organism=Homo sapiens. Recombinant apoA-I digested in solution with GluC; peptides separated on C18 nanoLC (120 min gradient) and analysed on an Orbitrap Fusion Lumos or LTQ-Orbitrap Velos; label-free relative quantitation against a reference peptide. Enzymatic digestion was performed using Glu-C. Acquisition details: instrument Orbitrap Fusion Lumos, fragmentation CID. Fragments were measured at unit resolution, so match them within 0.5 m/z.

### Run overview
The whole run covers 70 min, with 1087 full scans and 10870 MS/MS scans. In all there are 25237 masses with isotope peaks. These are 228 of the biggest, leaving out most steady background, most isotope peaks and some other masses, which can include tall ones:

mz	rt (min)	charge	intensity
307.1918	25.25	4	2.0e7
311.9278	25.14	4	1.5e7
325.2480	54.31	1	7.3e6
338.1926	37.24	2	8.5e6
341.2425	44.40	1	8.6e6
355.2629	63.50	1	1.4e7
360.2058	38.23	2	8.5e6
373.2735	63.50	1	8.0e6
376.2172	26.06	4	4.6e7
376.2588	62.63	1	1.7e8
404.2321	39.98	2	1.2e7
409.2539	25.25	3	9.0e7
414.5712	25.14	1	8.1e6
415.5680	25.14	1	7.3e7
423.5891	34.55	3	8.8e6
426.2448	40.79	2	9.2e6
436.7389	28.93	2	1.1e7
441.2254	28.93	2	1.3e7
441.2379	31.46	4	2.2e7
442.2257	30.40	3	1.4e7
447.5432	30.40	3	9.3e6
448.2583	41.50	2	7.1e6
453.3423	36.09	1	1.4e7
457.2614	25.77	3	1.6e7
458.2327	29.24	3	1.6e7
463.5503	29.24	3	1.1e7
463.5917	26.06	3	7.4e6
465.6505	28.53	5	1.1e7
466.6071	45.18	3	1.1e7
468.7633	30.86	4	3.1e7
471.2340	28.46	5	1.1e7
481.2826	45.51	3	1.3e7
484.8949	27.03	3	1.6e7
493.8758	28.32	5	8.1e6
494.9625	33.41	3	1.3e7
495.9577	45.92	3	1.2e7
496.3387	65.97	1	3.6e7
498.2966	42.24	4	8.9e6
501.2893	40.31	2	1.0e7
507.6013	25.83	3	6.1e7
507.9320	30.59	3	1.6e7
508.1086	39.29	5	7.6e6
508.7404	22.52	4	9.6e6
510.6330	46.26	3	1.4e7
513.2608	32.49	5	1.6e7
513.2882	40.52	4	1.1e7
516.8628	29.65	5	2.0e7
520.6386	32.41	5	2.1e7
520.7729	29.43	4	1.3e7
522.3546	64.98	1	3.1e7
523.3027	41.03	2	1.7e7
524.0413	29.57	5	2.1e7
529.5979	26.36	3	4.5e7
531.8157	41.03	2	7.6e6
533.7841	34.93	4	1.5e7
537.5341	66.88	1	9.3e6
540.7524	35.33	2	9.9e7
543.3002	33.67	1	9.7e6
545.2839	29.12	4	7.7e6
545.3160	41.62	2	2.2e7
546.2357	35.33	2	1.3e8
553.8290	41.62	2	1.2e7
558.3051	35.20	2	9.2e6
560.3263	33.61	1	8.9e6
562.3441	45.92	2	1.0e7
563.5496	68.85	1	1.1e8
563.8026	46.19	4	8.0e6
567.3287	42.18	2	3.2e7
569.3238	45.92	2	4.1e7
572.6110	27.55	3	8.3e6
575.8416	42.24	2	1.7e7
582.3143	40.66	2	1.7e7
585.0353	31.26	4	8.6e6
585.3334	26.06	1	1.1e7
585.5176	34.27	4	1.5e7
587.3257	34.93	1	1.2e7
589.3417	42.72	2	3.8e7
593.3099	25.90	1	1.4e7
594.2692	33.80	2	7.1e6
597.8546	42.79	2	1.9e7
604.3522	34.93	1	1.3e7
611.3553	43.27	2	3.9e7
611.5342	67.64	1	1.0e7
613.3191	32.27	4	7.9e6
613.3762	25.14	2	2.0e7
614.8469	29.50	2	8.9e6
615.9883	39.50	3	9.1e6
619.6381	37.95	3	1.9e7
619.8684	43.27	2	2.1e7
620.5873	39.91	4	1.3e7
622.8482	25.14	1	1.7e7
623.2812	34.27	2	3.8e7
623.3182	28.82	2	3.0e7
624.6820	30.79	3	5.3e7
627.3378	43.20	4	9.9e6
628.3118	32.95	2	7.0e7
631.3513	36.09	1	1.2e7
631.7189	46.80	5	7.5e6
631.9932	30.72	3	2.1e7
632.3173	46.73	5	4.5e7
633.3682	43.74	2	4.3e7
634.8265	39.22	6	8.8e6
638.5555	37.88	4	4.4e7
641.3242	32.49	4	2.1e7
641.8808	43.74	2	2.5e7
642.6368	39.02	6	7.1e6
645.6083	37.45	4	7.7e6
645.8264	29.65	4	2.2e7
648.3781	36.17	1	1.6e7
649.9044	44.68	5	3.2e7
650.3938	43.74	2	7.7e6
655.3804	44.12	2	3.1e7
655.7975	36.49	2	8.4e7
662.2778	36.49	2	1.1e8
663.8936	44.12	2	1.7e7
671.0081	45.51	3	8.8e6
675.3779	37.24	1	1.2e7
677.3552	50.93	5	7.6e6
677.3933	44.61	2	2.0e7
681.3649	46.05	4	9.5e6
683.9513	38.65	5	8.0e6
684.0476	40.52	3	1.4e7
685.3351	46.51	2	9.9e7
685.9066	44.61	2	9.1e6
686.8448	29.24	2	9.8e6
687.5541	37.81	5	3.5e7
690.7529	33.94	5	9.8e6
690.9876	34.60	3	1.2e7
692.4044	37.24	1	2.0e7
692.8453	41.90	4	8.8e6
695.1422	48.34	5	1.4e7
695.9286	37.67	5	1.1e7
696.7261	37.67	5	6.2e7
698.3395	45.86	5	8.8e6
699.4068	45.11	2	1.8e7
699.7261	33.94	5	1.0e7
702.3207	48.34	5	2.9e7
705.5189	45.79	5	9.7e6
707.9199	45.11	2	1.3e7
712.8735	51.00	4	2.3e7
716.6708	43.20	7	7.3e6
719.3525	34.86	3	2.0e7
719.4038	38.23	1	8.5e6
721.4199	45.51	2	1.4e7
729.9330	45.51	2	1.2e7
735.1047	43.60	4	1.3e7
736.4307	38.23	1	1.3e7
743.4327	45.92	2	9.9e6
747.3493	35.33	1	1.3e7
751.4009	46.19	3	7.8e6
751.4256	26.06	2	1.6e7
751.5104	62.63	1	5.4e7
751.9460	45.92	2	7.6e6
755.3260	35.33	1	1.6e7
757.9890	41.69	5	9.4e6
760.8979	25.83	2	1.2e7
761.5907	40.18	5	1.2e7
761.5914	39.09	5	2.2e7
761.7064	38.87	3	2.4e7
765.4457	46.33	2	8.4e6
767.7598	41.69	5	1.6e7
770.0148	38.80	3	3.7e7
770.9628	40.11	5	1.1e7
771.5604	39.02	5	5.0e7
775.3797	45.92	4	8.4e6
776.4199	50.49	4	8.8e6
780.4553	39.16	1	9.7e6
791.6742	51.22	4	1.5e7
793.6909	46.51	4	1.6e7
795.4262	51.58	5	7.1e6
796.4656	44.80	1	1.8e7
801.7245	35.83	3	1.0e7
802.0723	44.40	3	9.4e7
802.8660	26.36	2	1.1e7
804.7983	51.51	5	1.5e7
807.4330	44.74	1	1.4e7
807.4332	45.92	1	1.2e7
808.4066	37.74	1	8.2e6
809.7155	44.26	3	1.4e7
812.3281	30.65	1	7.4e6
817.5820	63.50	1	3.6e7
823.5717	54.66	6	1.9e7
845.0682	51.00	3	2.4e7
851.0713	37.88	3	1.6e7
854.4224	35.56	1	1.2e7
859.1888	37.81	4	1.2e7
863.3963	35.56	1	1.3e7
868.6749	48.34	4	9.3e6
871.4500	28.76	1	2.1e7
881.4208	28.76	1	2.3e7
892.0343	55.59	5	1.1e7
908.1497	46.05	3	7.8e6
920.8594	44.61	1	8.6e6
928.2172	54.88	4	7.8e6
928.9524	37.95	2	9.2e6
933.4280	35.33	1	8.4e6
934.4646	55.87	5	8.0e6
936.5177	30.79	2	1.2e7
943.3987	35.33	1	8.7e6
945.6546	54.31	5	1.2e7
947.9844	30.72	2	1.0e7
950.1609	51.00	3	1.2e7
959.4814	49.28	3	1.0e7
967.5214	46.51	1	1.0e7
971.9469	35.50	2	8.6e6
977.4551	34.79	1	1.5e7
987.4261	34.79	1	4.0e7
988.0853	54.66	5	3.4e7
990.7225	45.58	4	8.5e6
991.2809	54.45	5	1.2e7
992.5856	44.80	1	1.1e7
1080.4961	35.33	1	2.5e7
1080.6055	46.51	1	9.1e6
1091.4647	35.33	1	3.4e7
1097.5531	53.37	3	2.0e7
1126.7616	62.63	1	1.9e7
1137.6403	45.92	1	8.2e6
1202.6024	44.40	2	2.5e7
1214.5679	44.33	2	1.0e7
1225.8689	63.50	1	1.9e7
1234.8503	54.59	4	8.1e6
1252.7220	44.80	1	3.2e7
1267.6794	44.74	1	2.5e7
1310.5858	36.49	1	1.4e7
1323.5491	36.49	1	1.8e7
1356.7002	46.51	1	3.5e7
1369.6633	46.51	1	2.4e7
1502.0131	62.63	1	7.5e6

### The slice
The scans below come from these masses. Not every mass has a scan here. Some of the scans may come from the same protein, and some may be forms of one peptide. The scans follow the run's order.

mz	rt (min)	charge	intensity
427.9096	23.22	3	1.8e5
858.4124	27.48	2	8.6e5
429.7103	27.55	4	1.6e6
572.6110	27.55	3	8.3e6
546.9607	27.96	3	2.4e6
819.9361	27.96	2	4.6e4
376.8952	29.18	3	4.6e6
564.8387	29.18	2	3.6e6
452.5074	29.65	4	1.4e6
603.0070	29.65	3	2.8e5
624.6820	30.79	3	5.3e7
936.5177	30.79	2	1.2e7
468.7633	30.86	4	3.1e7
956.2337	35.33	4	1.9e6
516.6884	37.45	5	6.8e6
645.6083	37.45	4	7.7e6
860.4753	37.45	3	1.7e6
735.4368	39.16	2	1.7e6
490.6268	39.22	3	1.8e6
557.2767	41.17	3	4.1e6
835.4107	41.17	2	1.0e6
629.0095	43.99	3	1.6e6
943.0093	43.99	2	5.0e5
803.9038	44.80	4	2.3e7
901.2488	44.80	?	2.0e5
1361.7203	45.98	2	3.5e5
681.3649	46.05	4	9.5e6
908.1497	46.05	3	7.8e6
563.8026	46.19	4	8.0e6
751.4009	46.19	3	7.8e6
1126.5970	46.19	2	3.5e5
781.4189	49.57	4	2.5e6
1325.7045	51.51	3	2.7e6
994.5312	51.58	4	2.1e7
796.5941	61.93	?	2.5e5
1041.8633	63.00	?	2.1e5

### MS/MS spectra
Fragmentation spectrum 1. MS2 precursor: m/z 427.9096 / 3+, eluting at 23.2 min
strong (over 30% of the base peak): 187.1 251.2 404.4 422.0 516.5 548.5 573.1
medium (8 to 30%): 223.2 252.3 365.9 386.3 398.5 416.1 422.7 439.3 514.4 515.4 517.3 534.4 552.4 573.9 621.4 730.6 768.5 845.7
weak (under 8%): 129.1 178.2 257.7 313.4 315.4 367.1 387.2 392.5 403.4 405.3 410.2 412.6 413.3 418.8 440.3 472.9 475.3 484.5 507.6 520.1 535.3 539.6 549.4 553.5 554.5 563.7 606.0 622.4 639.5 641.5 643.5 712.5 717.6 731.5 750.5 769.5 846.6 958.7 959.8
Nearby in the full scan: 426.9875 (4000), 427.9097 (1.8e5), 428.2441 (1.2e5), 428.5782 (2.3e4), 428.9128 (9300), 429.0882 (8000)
Interpreted peaks:
187.1: y2+
223.2: a2+
251.2: b2+
257.7: y5++
315.4: y3+
365.9: y7++
386.3: y4+
387.2: y4+ isotope
398.5: b11+++
422.0: p-H2O+++
439.3: b4+
440.3: b4+ isotope
472.9: y9++
484.5: b9++
514.4: y5+
516.5: y10++
534.4: b5-H2O+
535.3: b5-H2O+ isotope
548.5: b10++
552.4: b5+
553.5: b5+ isotope
573.1: y11++
621.4: b6-H2O+
622.4: b6-H2O+ isotope
639.5: b6+
643.5: y6+
712.5: y7-H2O+
730.6: y7+
731.5: y7+ isotope
750.5: b7-H2O+
768.5: b7+
769.5: b7+ isotope
Top hit: HLSTLSEKAKPA (99%)

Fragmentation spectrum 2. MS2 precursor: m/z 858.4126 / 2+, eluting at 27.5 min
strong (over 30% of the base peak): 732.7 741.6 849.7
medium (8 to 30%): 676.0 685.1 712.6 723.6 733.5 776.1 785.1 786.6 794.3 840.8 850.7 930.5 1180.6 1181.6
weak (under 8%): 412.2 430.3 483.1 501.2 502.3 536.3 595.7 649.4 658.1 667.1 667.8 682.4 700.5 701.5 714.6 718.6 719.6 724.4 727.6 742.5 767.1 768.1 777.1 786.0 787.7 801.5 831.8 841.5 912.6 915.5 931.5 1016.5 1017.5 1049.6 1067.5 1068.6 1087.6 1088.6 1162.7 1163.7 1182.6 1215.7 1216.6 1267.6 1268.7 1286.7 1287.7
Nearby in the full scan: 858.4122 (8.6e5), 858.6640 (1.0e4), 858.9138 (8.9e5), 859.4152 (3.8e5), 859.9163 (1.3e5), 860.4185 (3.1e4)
Interpreted peaks:
412.2: b3-H2O+
430.3: b3+
483.1: b4-H2O+
501.2: b4+
536.3: y5+
649.4: y6+
676.0: b12-H2O++
682.4: b6-H2O+
685.1: b12++
700.5: b6+
712.6: y13++
732.7: b13-H2O++
741.6: b13++
785.1: b14++ or y14-H2O++
786.6: y7+
787.7: y7+ isotope
794.3: y14++
801.5: b7+
849.7: p-H2O++
912.6: b8-H2O+
915.5: y8+
930.5: b8+
931.5: b8+ isotope
1016.5: y9+
1017.5: y9+ isotope
1049.6: b9-H2O+
1067.5: b9+
1068.6: b9+ isotope
1087.6: y10+
1088.6: y10+ isotope
1162.7: b10-H2O+
1180.6: b10+
1181.6: b10+ isotope
1215.7: y11+
1216.6: y11+ isotope
1267.6: b11+
1286.7: y12+
1287.7: y12+ isotope
Top hit: EYHAKATEHLSTLSE (99%)

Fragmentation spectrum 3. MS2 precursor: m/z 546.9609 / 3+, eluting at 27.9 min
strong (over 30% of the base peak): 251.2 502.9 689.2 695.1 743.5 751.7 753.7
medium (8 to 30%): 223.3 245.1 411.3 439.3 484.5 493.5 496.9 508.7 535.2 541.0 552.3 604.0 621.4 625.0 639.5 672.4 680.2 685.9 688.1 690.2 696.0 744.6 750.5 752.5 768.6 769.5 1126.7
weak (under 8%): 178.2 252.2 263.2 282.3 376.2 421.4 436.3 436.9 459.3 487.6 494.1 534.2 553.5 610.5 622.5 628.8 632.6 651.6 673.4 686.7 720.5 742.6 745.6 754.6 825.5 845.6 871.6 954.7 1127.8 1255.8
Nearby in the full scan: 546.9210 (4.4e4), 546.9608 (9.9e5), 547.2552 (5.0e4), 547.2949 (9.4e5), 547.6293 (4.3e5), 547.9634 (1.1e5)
Compared with scan 1, the neutral mass is about 357.15 Da heavier. Shared peaks include scan 1's b2+, b4+, b5+, b6+ and b9++. Shifted by that mass, divided by the ion's charge: scan 1's y3+ to 672.4 (y6+ here), y4+ to 743.5 (y7+ here), y5+ to 871.6 (y8+ here), y5++ to 436.3 (y8++ here), y9++ to 651.6 (y12++ here).
Interpreted peaks:
223.3: a2+
245.1: y2-H2O+
251.2: b2+
263.2: y2+
376.2: y3+
411.3: a4+
436.3: y8++
439.3: b4+
484.5: b9++
502.9: b14+++
541.0: p-H2O+++
552.3: b5+
553.5: b5+ isotope
621.4: b6-H2O+
632.6: b12++
639.5: b6+
651.6: y12++
672.4: y6+
673.4: y6+ isotope
680.2: b13-H2O++
685.9: y13-H2O++
689.2: b13++
695.1: y13++
742.6: y14-H2O++
743.5: y7+
744.6: y7+ isotope
751.7: y14++
753.7: b14++
871.6: y8+
Top hit: HLSTLSEKAKPALED (99%)

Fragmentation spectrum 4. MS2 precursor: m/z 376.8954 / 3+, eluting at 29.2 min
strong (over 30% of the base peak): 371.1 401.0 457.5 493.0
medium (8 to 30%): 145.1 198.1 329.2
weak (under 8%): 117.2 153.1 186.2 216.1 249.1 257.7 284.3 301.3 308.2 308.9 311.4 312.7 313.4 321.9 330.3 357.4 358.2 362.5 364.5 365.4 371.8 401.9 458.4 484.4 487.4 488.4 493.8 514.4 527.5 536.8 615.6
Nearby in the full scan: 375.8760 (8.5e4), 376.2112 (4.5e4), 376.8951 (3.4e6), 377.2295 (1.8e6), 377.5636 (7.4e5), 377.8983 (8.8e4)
Interpreted peaks:
117.2: a2+
145.1: b2+
198.1: b3-H2O+
216.1: b3+
308.2: y5++
321.9: b7++
329.2: b4+
371.1: p-H2O+++
401.0: y7++
457.5: y8++
487.4: y4+
488.4: y4+ isotope
493.0: y9++
514.4: b6+
615.6: y5+
Top hit: GSALGKQLNLK (99%)

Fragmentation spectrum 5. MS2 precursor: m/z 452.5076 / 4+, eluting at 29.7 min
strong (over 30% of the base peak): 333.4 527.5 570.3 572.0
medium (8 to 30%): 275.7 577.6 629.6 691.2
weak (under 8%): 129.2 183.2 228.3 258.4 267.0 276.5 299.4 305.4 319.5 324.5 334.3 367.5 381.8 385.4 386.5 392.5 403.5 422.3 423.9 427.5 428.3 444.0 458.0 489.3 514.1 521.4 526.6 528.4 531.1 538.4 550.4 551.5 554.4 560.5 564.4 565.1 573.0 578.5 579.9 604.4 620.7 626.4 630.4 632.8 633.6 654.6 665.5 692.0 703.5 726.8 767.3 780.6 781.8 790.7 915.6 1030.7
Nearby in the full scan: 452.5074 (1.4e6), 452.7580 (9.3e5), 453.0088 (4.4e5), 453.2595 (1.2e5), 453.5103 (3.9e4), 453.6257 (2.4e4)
Interpreted peaks:
228.3: b2+
275.7: y4++
299.4: b3+
333.4: y5++
403.5: y3+
427.5: b4+
458.0: b8++
526.6: b5+
527.5: y13+++
550.4: y4+
570.3: y14+++
572.0: b10++
577.6: y9++
629.6: b11++
654.6: b6+
665.5: y5+
691.2: y11++
780.6: y6+
781.8: y6+ isotope
790.7: y13++
Top hit: VKAKVQPYLDDFQKK (99%)

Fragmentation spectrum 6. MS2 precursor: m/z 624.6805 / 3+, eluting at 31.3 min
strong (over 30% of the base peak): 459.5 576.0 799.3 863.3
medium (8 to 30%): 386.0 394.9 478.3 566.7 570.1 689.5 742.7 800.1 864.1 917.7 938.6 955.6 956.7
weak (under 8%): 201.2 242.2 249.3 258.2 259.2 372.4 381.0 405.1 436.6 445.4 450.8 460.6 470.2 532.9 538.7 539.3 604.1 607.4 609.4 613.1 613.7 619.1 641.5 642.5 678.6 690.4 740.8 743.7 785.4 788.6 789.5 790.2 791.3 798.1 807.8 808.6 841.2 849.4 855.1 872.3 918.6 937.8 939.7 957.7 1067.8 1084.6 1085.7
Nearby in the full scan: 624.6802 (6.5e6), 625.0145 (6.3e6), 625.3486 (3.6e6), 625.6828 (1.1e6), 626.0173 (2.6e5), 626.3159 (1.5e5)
Interpreted peaks:
249.3: a2+
258.2: y2-H2O+
386.0: b6-H2O++
394.9: b6++
459.5: b7++
478.3: y8++
576.0: b14+++
689.5: b5+
690.4: b5+ isotope
742.7: b12++
788.6: b6+
799.3: b13++
863.3: b14++
917.7: b7+
918.6: b7+ isotope
938.6: y8-NH3+
939.7: y8-NH3+ isotope
955.6: y8+
956.7: y8+ isotope
1084.6: y9+
1085.7: y9+ isotope
Top hit: LYRQKVEPLRAELQE (99%)

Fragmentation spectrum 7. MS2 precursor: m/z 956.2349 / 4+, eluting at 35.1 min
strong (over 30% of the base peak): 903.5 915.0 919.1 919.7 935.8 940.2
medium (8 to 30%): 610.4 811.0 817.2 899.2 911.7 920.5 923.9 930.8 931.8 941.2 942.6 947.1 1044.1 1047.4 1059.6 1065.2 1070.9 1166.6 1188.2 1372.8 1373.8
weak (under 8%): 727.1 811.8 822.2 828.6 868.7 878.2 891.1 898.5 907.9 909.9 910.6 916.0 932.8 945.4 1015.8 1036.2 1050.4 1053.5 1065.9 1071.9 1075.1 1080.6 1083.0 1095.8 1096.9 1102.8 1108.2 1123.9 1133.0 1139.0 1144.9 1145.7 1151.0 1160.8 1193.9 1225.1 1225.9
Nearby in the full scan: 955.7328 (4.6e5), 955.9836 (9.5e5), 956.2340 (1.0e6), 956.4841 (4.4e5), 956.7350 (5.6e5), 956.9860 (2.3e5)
Interpreted peaks:
610.4: y5+
817.2: b21+++ or y21+++
935.8: b16++
1047.4: b27+++
1095.8: b10+
1096.9: b10+ isotope
1372.8: y12+
1373.8: y12+ isotope
Top hit: LQEKLSPLGEEM[Oxidation]RDRARAHVDALRTHLAPYSDE picked at isotope +2 (80%) / another sequence or form (20%)

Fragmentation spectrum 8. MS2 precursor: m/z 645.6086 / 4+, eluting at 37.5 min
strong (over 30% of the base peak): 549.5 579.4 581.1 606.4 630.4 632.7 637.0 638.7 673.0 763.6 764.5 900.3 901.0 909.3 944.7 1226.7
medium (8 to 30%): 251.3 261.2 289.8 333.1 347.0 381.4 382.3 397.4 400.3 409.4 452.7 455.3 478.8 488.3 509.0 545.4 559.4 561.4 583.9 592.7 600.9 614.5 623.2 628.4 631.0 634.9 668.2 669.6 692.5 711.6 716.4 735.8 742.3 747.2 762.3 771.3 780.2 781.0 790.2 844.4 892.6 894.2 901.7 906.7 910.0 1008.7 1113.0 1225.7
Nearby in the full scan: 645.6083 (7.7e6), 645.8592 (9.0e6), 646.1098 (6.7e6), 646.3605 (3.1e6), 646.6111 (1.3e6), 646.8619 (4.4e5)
Interpreted peaks:
261.2: y2+
347.0: b6++
382.3: b7++
478.8: y8++
488.3: y4+
559.4: y5+
561.4: b5-H2O+
579.4: b5+
606.4: y15+++
630.4: y16+++
637.0: b16+++
692.5: b6+
735.8: y12++
747.2: y19+++
763.6: b7+
909.3: y15++
944.7: y16++
1225.7: y10+ or b11+
Top hit: ALRTHLAPYSDELRQRLAARLE (99%)

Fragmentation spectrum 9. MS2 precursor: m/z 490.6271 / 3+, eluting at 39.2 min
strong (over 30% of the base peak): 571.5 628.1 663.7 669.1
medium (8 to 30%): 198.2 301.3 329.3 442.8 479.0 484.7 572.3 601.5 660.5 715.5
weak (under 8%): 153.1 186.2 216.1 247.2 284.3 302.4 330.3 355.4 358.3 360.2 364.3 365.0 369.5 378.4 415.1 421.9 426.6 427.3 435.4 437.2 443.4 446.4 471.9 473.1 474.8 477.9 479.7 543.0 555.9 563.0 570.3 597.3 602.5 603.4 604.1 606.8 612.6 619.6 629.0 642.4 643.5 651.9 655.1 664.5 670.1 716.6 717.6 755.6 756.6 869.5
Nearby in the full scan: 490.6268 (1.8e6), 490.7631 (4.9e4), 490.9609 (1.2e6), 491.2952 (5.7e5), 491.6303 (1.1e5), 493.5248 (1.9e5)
Relative to scan 4, the neutral mass is about 341.20 Da heavier. The peaks in common include scan 4's b3+ and b4+. Shifted by that mass, divided by the ion's charge: that scan's y5++ to 479.0 (y8++ here), y7++ to 571.5 (y10++ here), y8++ to 628.1 (y11++ here), y9++ to 663.7 (y12++ here).
Interpreted peaks:
198.2: b3-H2O+
216.1: b3+
301.3: y5++ or a4+
329.3: b4+
378.4: b8++
415.1: y7++
435.4: b9++
442.8: y12+++
479.0: y8++
484.7: p-H2O+++
543.0: y9++
571.5: y10++
601.5: y5+
602.5: y5+ isotope
612.6: b12++
628.1: y11++
642.4: b7+
643.5: b7+ isotope
663.7: y12++
669.1: b13++
715.5: y6+
716.6: y6+ isotope
Top hit: GSALGKQLNLKLLD (99%)

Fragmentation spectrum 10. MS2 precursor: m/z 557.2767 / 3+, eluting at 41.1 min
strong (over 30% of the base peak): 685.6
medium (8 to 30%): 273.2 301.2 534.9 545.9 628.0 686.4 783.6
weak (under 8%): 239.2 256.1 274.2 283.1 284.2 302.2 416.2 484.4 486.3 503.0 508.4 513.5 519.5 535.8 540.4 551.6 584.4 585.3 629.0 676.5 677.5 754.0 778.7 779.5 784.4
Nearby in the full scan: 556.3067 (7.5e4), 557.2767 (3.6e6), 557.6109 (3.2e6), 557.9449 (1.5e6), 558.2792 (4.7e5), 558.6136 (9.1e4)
Interpreted peaks:
273.2: a2+ or y4++
283.1: b2-H2O+
284.2: b2-NH3+
301.2: b2+
416.2: b3+
484.4: y8++
486.3: b4-NH3+
534.9: y9++
628.0: y11++
685.6: y12++
778.7: y13++
Top hit: NWDSVTSTFSKLRE (99%)

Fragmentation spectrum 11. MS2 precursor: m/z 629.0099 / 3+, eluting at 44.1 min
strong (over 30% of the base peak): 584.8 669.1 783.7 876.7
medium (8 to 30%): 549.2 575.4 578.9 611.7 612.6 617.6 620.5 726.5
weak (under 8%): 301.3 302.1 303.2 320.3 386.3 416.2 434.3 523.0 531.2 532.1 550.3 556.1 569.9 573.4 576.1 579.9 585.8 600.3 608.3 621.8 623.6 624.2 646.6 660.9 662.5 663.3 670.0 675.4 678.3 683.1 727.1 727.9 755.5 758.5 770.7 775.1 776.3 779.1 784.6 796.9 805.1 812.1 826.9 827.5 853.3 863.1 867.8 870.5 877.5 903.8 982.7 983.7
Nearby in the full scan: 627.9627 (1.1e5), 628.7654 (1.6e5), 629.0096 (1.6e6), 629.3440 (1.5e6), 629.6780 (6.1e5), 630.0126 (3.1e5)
Compared with scan 9, the neutral mass is about 415.15 Da heavier. The peaks in common include that scan's b12++ and b13++. Moved by the same mass, divided by the ion's charge: scan 9's y10++ to 779.1 (y13++ here).
Interpreted peaks:
320.3: y2+
386.3: b5+
416.2: y3-H2O+
434.3: y3+
531.2: y4-H2O+
549.2: y4+
550.3: y4+ isotope
556.1: b11++
575.4: y15-H2O+++ or y15-NH3+++
578.9: b16-H2O+++
584.8: b16+++
612.6: b12++
662.5: y5+
669.1: b13++
726.5: b14++
755.5: b8+
779.1: y13++
783.7: b15++
876.7: b16++
982.7: b10+
983.7: b10+ isotope
Top hit: GSALGKQLNLKLLDNWD (99%)

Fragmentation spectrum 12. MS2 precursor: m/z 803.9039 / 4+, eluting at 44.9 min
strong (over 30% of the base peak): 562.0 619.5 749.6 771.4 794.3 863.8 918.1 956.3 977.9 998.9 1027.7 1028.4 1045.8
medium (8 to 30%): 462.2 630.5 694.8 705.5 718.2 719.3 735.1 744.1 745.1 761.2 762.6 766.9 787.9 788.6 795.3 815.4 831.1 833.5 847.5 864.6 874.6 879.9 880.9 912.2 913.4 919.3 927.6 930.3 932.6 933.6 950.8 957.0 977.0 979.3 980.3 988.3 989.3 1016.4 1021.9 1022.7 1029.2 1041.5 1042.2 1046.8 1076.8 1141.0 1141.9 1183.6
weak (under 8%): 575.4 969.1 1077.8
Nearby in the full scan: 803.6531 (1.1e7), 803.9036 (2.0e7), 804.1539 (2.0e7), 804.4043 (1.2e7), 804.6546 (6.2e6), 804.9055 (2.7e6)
Interpreted peaks:
462.2: b4+
562.0: y8++
575.4: b5+
619.5: y9++
630.5: b11++
719.3: y5+
744.1: b13++
833.5: b7+
847.5: y6+
863.8: y13++
927.6: y14++
932.6: b8+
933.6: b8+ isotope
956.3: y23+++
977.0: y15++
988.3: b17++
998.9: y24+++
1027.7: y25+++
1045.8: b18++
1076.8: y17++
Top hit: MSKDLEEVKAKVQPYLDDFQKKWQEE picked at isotope +1 (90%)

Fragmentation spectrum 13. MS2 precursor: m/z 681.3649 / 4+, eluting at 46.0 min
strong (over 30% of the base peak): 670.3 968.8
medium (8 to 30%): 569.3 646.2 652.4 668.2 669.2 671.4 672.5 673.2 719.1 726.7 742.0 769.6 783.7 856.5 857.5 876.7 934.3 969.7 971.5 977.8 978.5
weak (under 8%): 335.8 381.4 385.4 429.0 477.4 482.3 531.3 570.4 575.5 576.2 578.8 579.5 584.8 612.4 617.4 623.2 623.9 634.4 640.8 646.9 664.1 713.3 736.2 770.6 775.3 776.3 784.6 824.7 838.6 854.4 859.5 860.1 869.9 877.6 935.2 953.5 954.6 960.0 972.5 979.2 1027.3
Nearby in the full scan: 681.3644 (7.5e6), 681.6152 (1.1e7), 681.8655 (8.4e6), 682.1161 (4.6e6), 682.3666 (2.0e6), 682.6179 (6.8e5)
Against scan 11, the neutral mass is about 837.42 Da heavier. The peaks in common include scan 11's b13++, b14++, b15++ and b16++.
Interpreted peaks:
482.3: y4+
569.3: y5+
570.4: y5+ isotope
652.4: y6-H2O+ or b18+++
669.2: b13++
670.3: y6+
671.4: y6+ isotope
719.1: b20+++
726.7: b14++
783.7: b15++
856.5: y8+
857.5: y8+ isotope
876.7: b16++
934.3: b17++
953.5: y9-H2O+
968.8: b18-H2O++
971.5: y9+
972.5: y9+ isotope
977.8: b18++
1027.3: b19++
Top hit: GSALGKQLNLKLLDNWDSVTSTFSK (99%)

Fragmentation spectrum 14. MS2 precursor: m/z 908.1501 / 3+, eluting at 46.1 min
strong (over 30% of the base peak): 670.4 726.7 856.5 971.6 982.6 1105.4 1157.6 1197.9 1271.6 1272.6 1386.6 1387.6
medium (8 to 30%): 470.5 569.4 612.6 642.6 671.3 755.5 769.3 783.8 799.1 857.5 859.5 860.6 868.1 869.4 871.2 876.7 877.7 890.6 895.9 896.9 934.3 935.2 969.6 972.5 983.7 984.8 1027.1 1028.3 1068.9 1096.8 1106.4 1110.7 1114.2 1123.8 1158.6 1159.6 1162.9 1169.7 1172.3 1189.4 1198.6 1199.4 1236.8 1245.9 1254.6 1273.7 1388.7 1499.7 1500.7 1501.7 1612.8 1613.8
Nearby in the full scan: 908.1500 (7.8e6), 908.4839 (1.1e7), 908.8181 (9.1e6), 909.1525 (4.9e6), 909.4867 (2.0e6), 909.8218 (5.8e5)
The same neutral mass as scan 13, in a different charge state and at about the same time. Recurring here: scan 13's b15++, b16++, b17++, b19++, y5+, y6+, y8+ and y9+.
Interpreted peaks:
569.4: y5+
612.6: b12++
670.4: y6+
671.3: y6+ isotope
726.7: b14++
755.5: b8+
783.8: b15++
799.1: y21+++
856.5: y8+
857.5: y8+ isotope
871.2: y15++
876.7: b16++
934.3: b17++
971.6: y9+
972.5: y9+ isotope
982.6: b10+
983.7: b10+ isotope
984.8: y17++
1027.1: b19++
1105.4: y19++
1110.7: b11+
1157.6: y10+
1158.6: y10+ isotope
1197.9: y21++
1254.6: y11-NH3+ or y22++
1271.6: y11+
1272.6: y11+ isotope
1386.6: y12+
1387.6: y12+ isotope
1499.7: y13+
1500.7: y13+ isotope
1612.8: y14+
1613.8: y14+ isotope
Top hit: GSALGKQLNLKLLDNWDSVTSTFSK (99%)

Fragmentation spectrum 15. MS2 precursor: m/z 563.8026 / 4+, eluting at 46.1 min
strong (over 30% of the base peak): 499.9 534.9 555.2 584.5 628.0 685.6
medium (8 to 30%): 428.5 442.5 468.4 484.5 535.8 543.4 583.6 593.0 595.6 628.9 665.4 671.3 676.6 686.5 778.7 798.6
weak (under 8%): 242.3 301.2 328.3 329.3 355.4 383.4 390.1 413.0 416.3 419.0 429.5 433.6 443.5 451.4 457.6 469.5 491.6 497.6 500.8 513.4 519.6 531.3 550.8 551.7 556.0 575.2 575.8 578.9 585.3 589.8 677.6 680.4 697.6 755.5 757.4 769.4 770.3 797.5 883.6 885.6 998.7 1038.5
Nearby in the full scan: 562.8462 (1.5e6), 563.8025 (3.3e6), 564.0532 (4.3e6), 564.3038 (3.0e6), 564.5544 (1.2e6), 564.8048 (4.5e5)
Compared with scan 10, this peptide measures about 582.37 Da heavier. Recurring here: that scan's y8++, y9++, y11++, y12++ and y13++. Shifted by that mass: scan 10's b2+ to 883.6 (b7+ here), b3+ to 998.7 (b8+ here).
Interpreted peaks:
242.3: b2+
355.4: b3+
442.5: b7++
468.4: b4+
469.5: b4+ isotope
484.5: y8++
499.9: b8++
534.9: y9++
543.4: b9++
583.6: b5+
584.5: y10++
593.0: b10++
595.6: y15+++
628.0: y11++
671.3: y17+++
676.6: y12-H2O++
680.4: b6-NH3+
685.6: y12++
697.6: b6+
778.7: y13++
883.6: b7+
998.7: b8+
Top hit: LKLLDNWDSVTSTFSKLRE (99%)

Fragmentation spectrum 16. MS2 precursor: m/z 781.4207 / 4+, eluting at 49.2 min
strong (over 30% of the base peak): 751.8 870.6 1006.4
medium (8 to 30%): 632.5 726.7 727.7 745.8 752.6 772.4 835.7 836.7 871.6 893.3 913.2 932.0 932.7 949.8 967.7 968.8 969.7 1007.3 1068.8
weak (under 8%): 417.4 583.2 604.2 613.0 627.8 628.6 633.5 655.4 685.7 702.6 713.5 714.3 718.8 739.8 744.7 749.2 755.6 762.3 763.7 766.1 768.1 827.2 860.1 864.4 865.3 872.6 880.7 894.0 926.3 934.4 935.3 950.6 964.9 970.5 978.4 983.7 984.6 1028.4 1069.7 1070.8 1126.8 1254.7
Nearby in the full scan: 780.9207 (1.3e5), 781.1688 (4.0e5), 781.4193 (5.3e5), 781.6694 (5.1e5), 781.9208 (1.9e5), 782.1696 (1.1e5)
Interpreted peaks:
417.4: y3+
613.0: b12++
632.5: y5+
633.5: y5+ isotope
751.8: y19+++
755.6: b8+
835.7: y14++
870.6: b9+
871.6: b9+ isotope
880.7: y7+
893.3: y15++
913.2: y23+++
932.0: y24+++
949.8: y16++
967.7: y8+
983.7: b10+
1006.4: y17++
1068.8: y9+
1069.7: y9+ isotope
1126.8: y19++
Top hit: GSALGKQLN[Deamidated]LKLLDNWDSVTSTFSKLRE picked at isotope +1 (70%) / GSALGKQLNLKLLDN[Deamidated]WDSVTSTFSKLRE picked at isotope +1 (15%) / another sequence or form (15%)

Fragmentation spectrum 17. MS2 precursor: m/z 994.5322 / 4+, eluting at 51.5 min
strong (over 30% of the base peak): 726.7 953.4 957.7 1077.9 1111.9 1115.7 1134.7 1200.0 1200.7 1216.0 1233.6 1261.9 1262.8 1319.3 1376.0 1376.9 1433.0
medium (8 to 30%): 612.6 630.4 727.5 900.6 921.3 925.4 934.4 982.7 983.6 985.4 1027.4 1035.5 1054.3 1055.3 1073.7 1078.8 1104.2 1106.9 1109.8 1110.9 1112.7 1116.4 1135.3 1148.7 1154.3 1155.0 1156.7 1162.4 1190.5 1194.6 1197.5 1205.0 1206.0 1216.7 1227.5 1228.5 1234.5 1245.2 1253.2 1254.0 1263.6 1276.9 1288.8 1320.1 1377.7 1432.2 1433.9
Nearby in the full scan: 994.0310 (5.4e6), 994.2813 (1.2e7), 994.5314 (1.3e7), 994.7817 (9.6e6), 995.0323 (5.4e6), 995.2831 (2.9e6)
Interpreted peaks:
612.6: b12++
630.4: y6+
726.7: b14++
982.7: b10+
983.6: b10+ isotope
1027.4: b19++
1054.3: y19++
1077.9: b20++ or b29+++
1111.9: y20++
1115.7: b30+++
1134.7: b31+++
1154.3: y30+++
1156.7: y10+
1200.0: b33+++
1205.0: y21++
1216.0: y32+++
1233.6: b34+++
1245.2: b23++
1261.9: y22++
1288.8: b24++
1319.3: y23++
1376.0: y24++
1432.2: y25++
Top hit: GSALGKQLNLKLLDNWDSVTSTFSKLREQLGPVTQE picked at isotope +2 (98%)

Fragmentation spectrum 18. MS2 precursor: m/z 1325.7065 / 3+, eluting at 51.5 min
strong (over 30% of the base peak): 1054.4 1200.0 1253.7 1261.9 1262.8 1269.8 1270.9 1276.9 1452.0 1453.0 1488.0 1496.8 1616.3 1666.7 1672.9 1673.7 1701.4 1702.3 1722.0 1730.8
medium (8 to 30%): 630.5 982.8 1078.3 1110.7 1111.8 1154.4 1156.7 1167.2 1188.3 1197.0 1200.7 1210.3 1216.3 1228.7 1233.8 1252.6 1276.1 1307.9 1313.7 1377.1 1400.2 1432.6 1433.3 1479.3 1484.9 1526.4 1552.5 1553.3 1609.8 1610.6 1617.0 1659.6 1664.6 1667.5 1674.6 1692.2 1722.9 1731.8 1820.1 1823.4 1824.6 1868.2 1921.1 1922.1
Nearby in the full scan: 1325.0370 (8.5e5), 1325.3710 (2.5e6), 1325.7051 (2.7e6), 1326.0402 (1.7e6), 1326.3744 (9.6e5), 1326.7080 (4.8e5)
Interpreted peaks:
630.5: y6+
982.8: b10+
1054.4: y19++
1078.3: b20++ or b29+++
1110.7: b11+
1111.8: y20++ or y29+++
1154.4: y30+++
1156.7: y10+
1167.2: b32+++
1200.0: b33+++
1216.3: y32+++
1269.8: y11+
1432.6: y25++
1452.0: b14+
1453.0: b14+ isotope
1484.9: y13+
1488.0: b27++
1496.8: y26++
1552.5: b28++
1553.3: y27++
1610.6: y28++
1616.3: b29++
1666.7: y29++
1672.9: b30++
1701.4: b31++
1730.8: y30++
1820.1: y16+
1823.4: y32++
1868.2: b17+
1921.1: y17+
1922.1: y17+ isotope
Top hit: GSALGKQLNLKLLDN[Deamidated]WDSVTSTFSKLREQLGPVTQE picked at isotope +1 (85%) / another sequence or form (15%)

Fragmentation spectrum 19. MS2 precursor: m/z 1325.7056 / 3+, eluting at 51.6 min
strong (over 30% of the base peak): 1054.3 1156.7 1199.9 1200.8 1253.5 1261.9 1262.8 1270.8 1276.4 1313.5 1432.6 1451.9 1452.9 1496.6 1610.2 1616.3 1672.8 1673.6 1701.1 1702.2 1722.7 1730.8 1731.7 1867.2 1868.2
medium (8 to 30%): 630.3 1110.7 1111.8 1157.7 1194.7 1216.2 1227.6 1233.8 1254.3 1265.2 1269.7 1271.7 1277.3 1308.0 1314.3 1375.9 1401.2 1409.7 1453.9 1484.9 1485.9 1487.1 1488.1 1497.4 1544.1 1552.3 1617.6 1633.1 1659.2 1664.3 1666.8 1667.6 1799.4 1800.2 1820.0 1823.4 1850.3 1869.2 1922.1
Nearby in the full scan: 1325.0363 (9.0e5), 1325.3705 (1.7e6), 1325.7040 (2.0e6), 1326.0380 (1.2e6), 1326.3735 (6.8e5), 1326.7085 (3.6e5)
Interpreted peaks:
630.3: y6+
1054.3: y19++
1110.7: b11+
1111.8: y20++ or y29+++
1156.7: y10+
1157.7: y10+ isotope
1216.2: y32+++
1233.8: b34+++
1261.9: y22++
1269.7: y11+
1409.7: b26++
1432.6: y25++
1451.9: b14+
1452.9: b14+ isotope
1484.9: y13+
1488.1: b27++ or y26-H2O++
1496.6: y26++
1552.3: b28++
1610.2: y28++
1616.3: b29++
1664.3: b30-H2O++
1672.8: b30++
1730.8: y30++
1799.4: b33++
1820.0: y16+
1823.4: y32++
1850.3: b34++
Top hit: GSALGKQLNLKLLDN[Deamidated]WDSVTSTFSKLREQLGPVTQE picked at isotope +1 (55%) / GSALGKQLNLKLLDNWDSVTSTFSKLREQ[Deamidated]LGPVTQE picked at isotope +1 (20%) / GSALGKQLN[Deamidated]LKLLDNWDSVTSTFSKLREQLGPVTQE picked at isotope +1 (5%) / another sequence or form (20%)

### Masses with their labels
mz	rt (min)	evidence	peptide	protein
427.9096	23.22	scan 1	HLSTLSEKAKPA	APOA1
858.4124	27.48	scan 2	EYHAKATEHLSTLSE	APOA1
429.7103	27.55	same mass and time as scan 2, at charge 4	EYHAKATEHLSTLSE	APOA1
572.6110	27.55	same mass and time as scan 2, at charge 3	EYHAKATEHLSTLSE	APOA1
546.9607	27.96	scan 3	HLSTLSEKAKPALED	APOA1
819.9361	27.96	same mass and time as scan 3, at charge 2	HLSTLSEKAKPALED	APOA1
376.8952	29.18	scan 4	GSALGKQLNLK	APOA1
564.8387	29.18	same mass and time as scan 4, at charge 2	GSALGKQLNLK	APOA1
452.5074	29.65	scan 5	VKAKVQPYLDDFQKK	APOA1
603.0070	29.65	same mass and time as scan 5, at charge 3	VKAKVQPYLDDFQKK	APOA1
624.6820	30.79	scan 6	LYRQKVEPLRAELQE	APOA1
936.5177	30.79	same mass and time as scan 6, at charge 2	LYRQKVEPLRAELQE	APOA1
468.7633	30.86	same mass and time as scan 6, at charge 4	LYRQKVEPLRAELQE	APOA1
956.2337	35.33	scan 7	LQEKLSPLGEEM[Oxidation]RDRARAHVDALRTHLAPYSDE picked at isotope +2 (uncertain)	APOA1, if the peptide is right
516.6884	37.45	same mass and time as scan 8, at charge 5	ALRTHLAPYSDELRQRLAARLE	APOA1
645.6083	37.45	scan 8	ALRTHLAPYSDELRQRLAARLE	APOA1
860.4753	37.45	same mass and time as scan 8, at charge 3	ALRTHLAPYSDELRQRLAARLE	APOA1
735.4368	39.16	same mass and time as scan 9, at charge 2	GSALGKQLNLKLLD	APOA1
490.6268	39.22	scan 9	GSALGKQLNLKLLD	APOA1
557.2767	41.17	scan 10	NWDSVTSTFSKLRE	APOA1
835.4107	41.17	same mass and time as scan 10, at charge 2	NWDSVTSTFSKLRE	APOA1
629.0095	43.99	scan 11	GSALGKQLNLKLLDNWD	APOA1
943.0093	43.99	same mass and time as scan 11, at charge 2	GSALGKQLNLKLLDNWD	APOA1
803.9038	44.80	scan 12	MSKDLEEVKAKVQPYLDDFQKKWQEE picked at isotope +1	APOA1
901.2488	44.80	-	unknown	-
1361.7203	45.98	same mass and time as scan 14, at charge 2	GSALGKQLNLKLLDNWDSVTSTFSK	APOA1
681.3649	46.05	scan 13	GSALGKQLNLKLLDNWDSVTSTFSK	APOA1
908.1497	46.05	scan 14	GSALGKQLNLKLLDNWDSVTSTFSK	APOA1
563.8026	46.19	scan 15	LKLLDNWDSVTSTFSKLRE	APOA1
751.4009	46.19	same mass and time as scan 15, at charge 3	LKLLDNWDSVTSTFSKLRE	APOA1
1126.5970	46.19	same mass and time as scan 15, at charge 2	LKLLDNWDSVTSTFSKLRE	APOA1
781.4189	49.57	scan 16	GSALGKQLN[Deamidated]LKLLDNWDSVTSTFSKLRE picked at isotope +1 (uncertain)	APOA1
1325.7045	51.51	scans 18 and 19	GSALGKQLNLKLLDN[Deamidated]WDSVTSTFSKLREQLGPVTQE picked at isotope +1	APOA1
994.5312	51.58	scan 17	GSALGKQLNLKLLDNWDSVTSTFSKLREQLGPVTQE picked at isotope +2	APOA1
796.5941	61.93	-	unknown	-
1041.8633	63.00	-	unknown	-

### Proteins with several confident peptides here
- Scans 1, 2, 3, 4, 5, 6, 8, 9, 10, 11, 12, 13, 14, 15, 16, 17, 18 and 19: 15 peptides of Apolipoprotein A-I (APOA1, P02647). These scans cover residues 59-94, 110-135, 138-152, 182-203 and 215-237 of its 267 residues. Scan 7 may belong here too.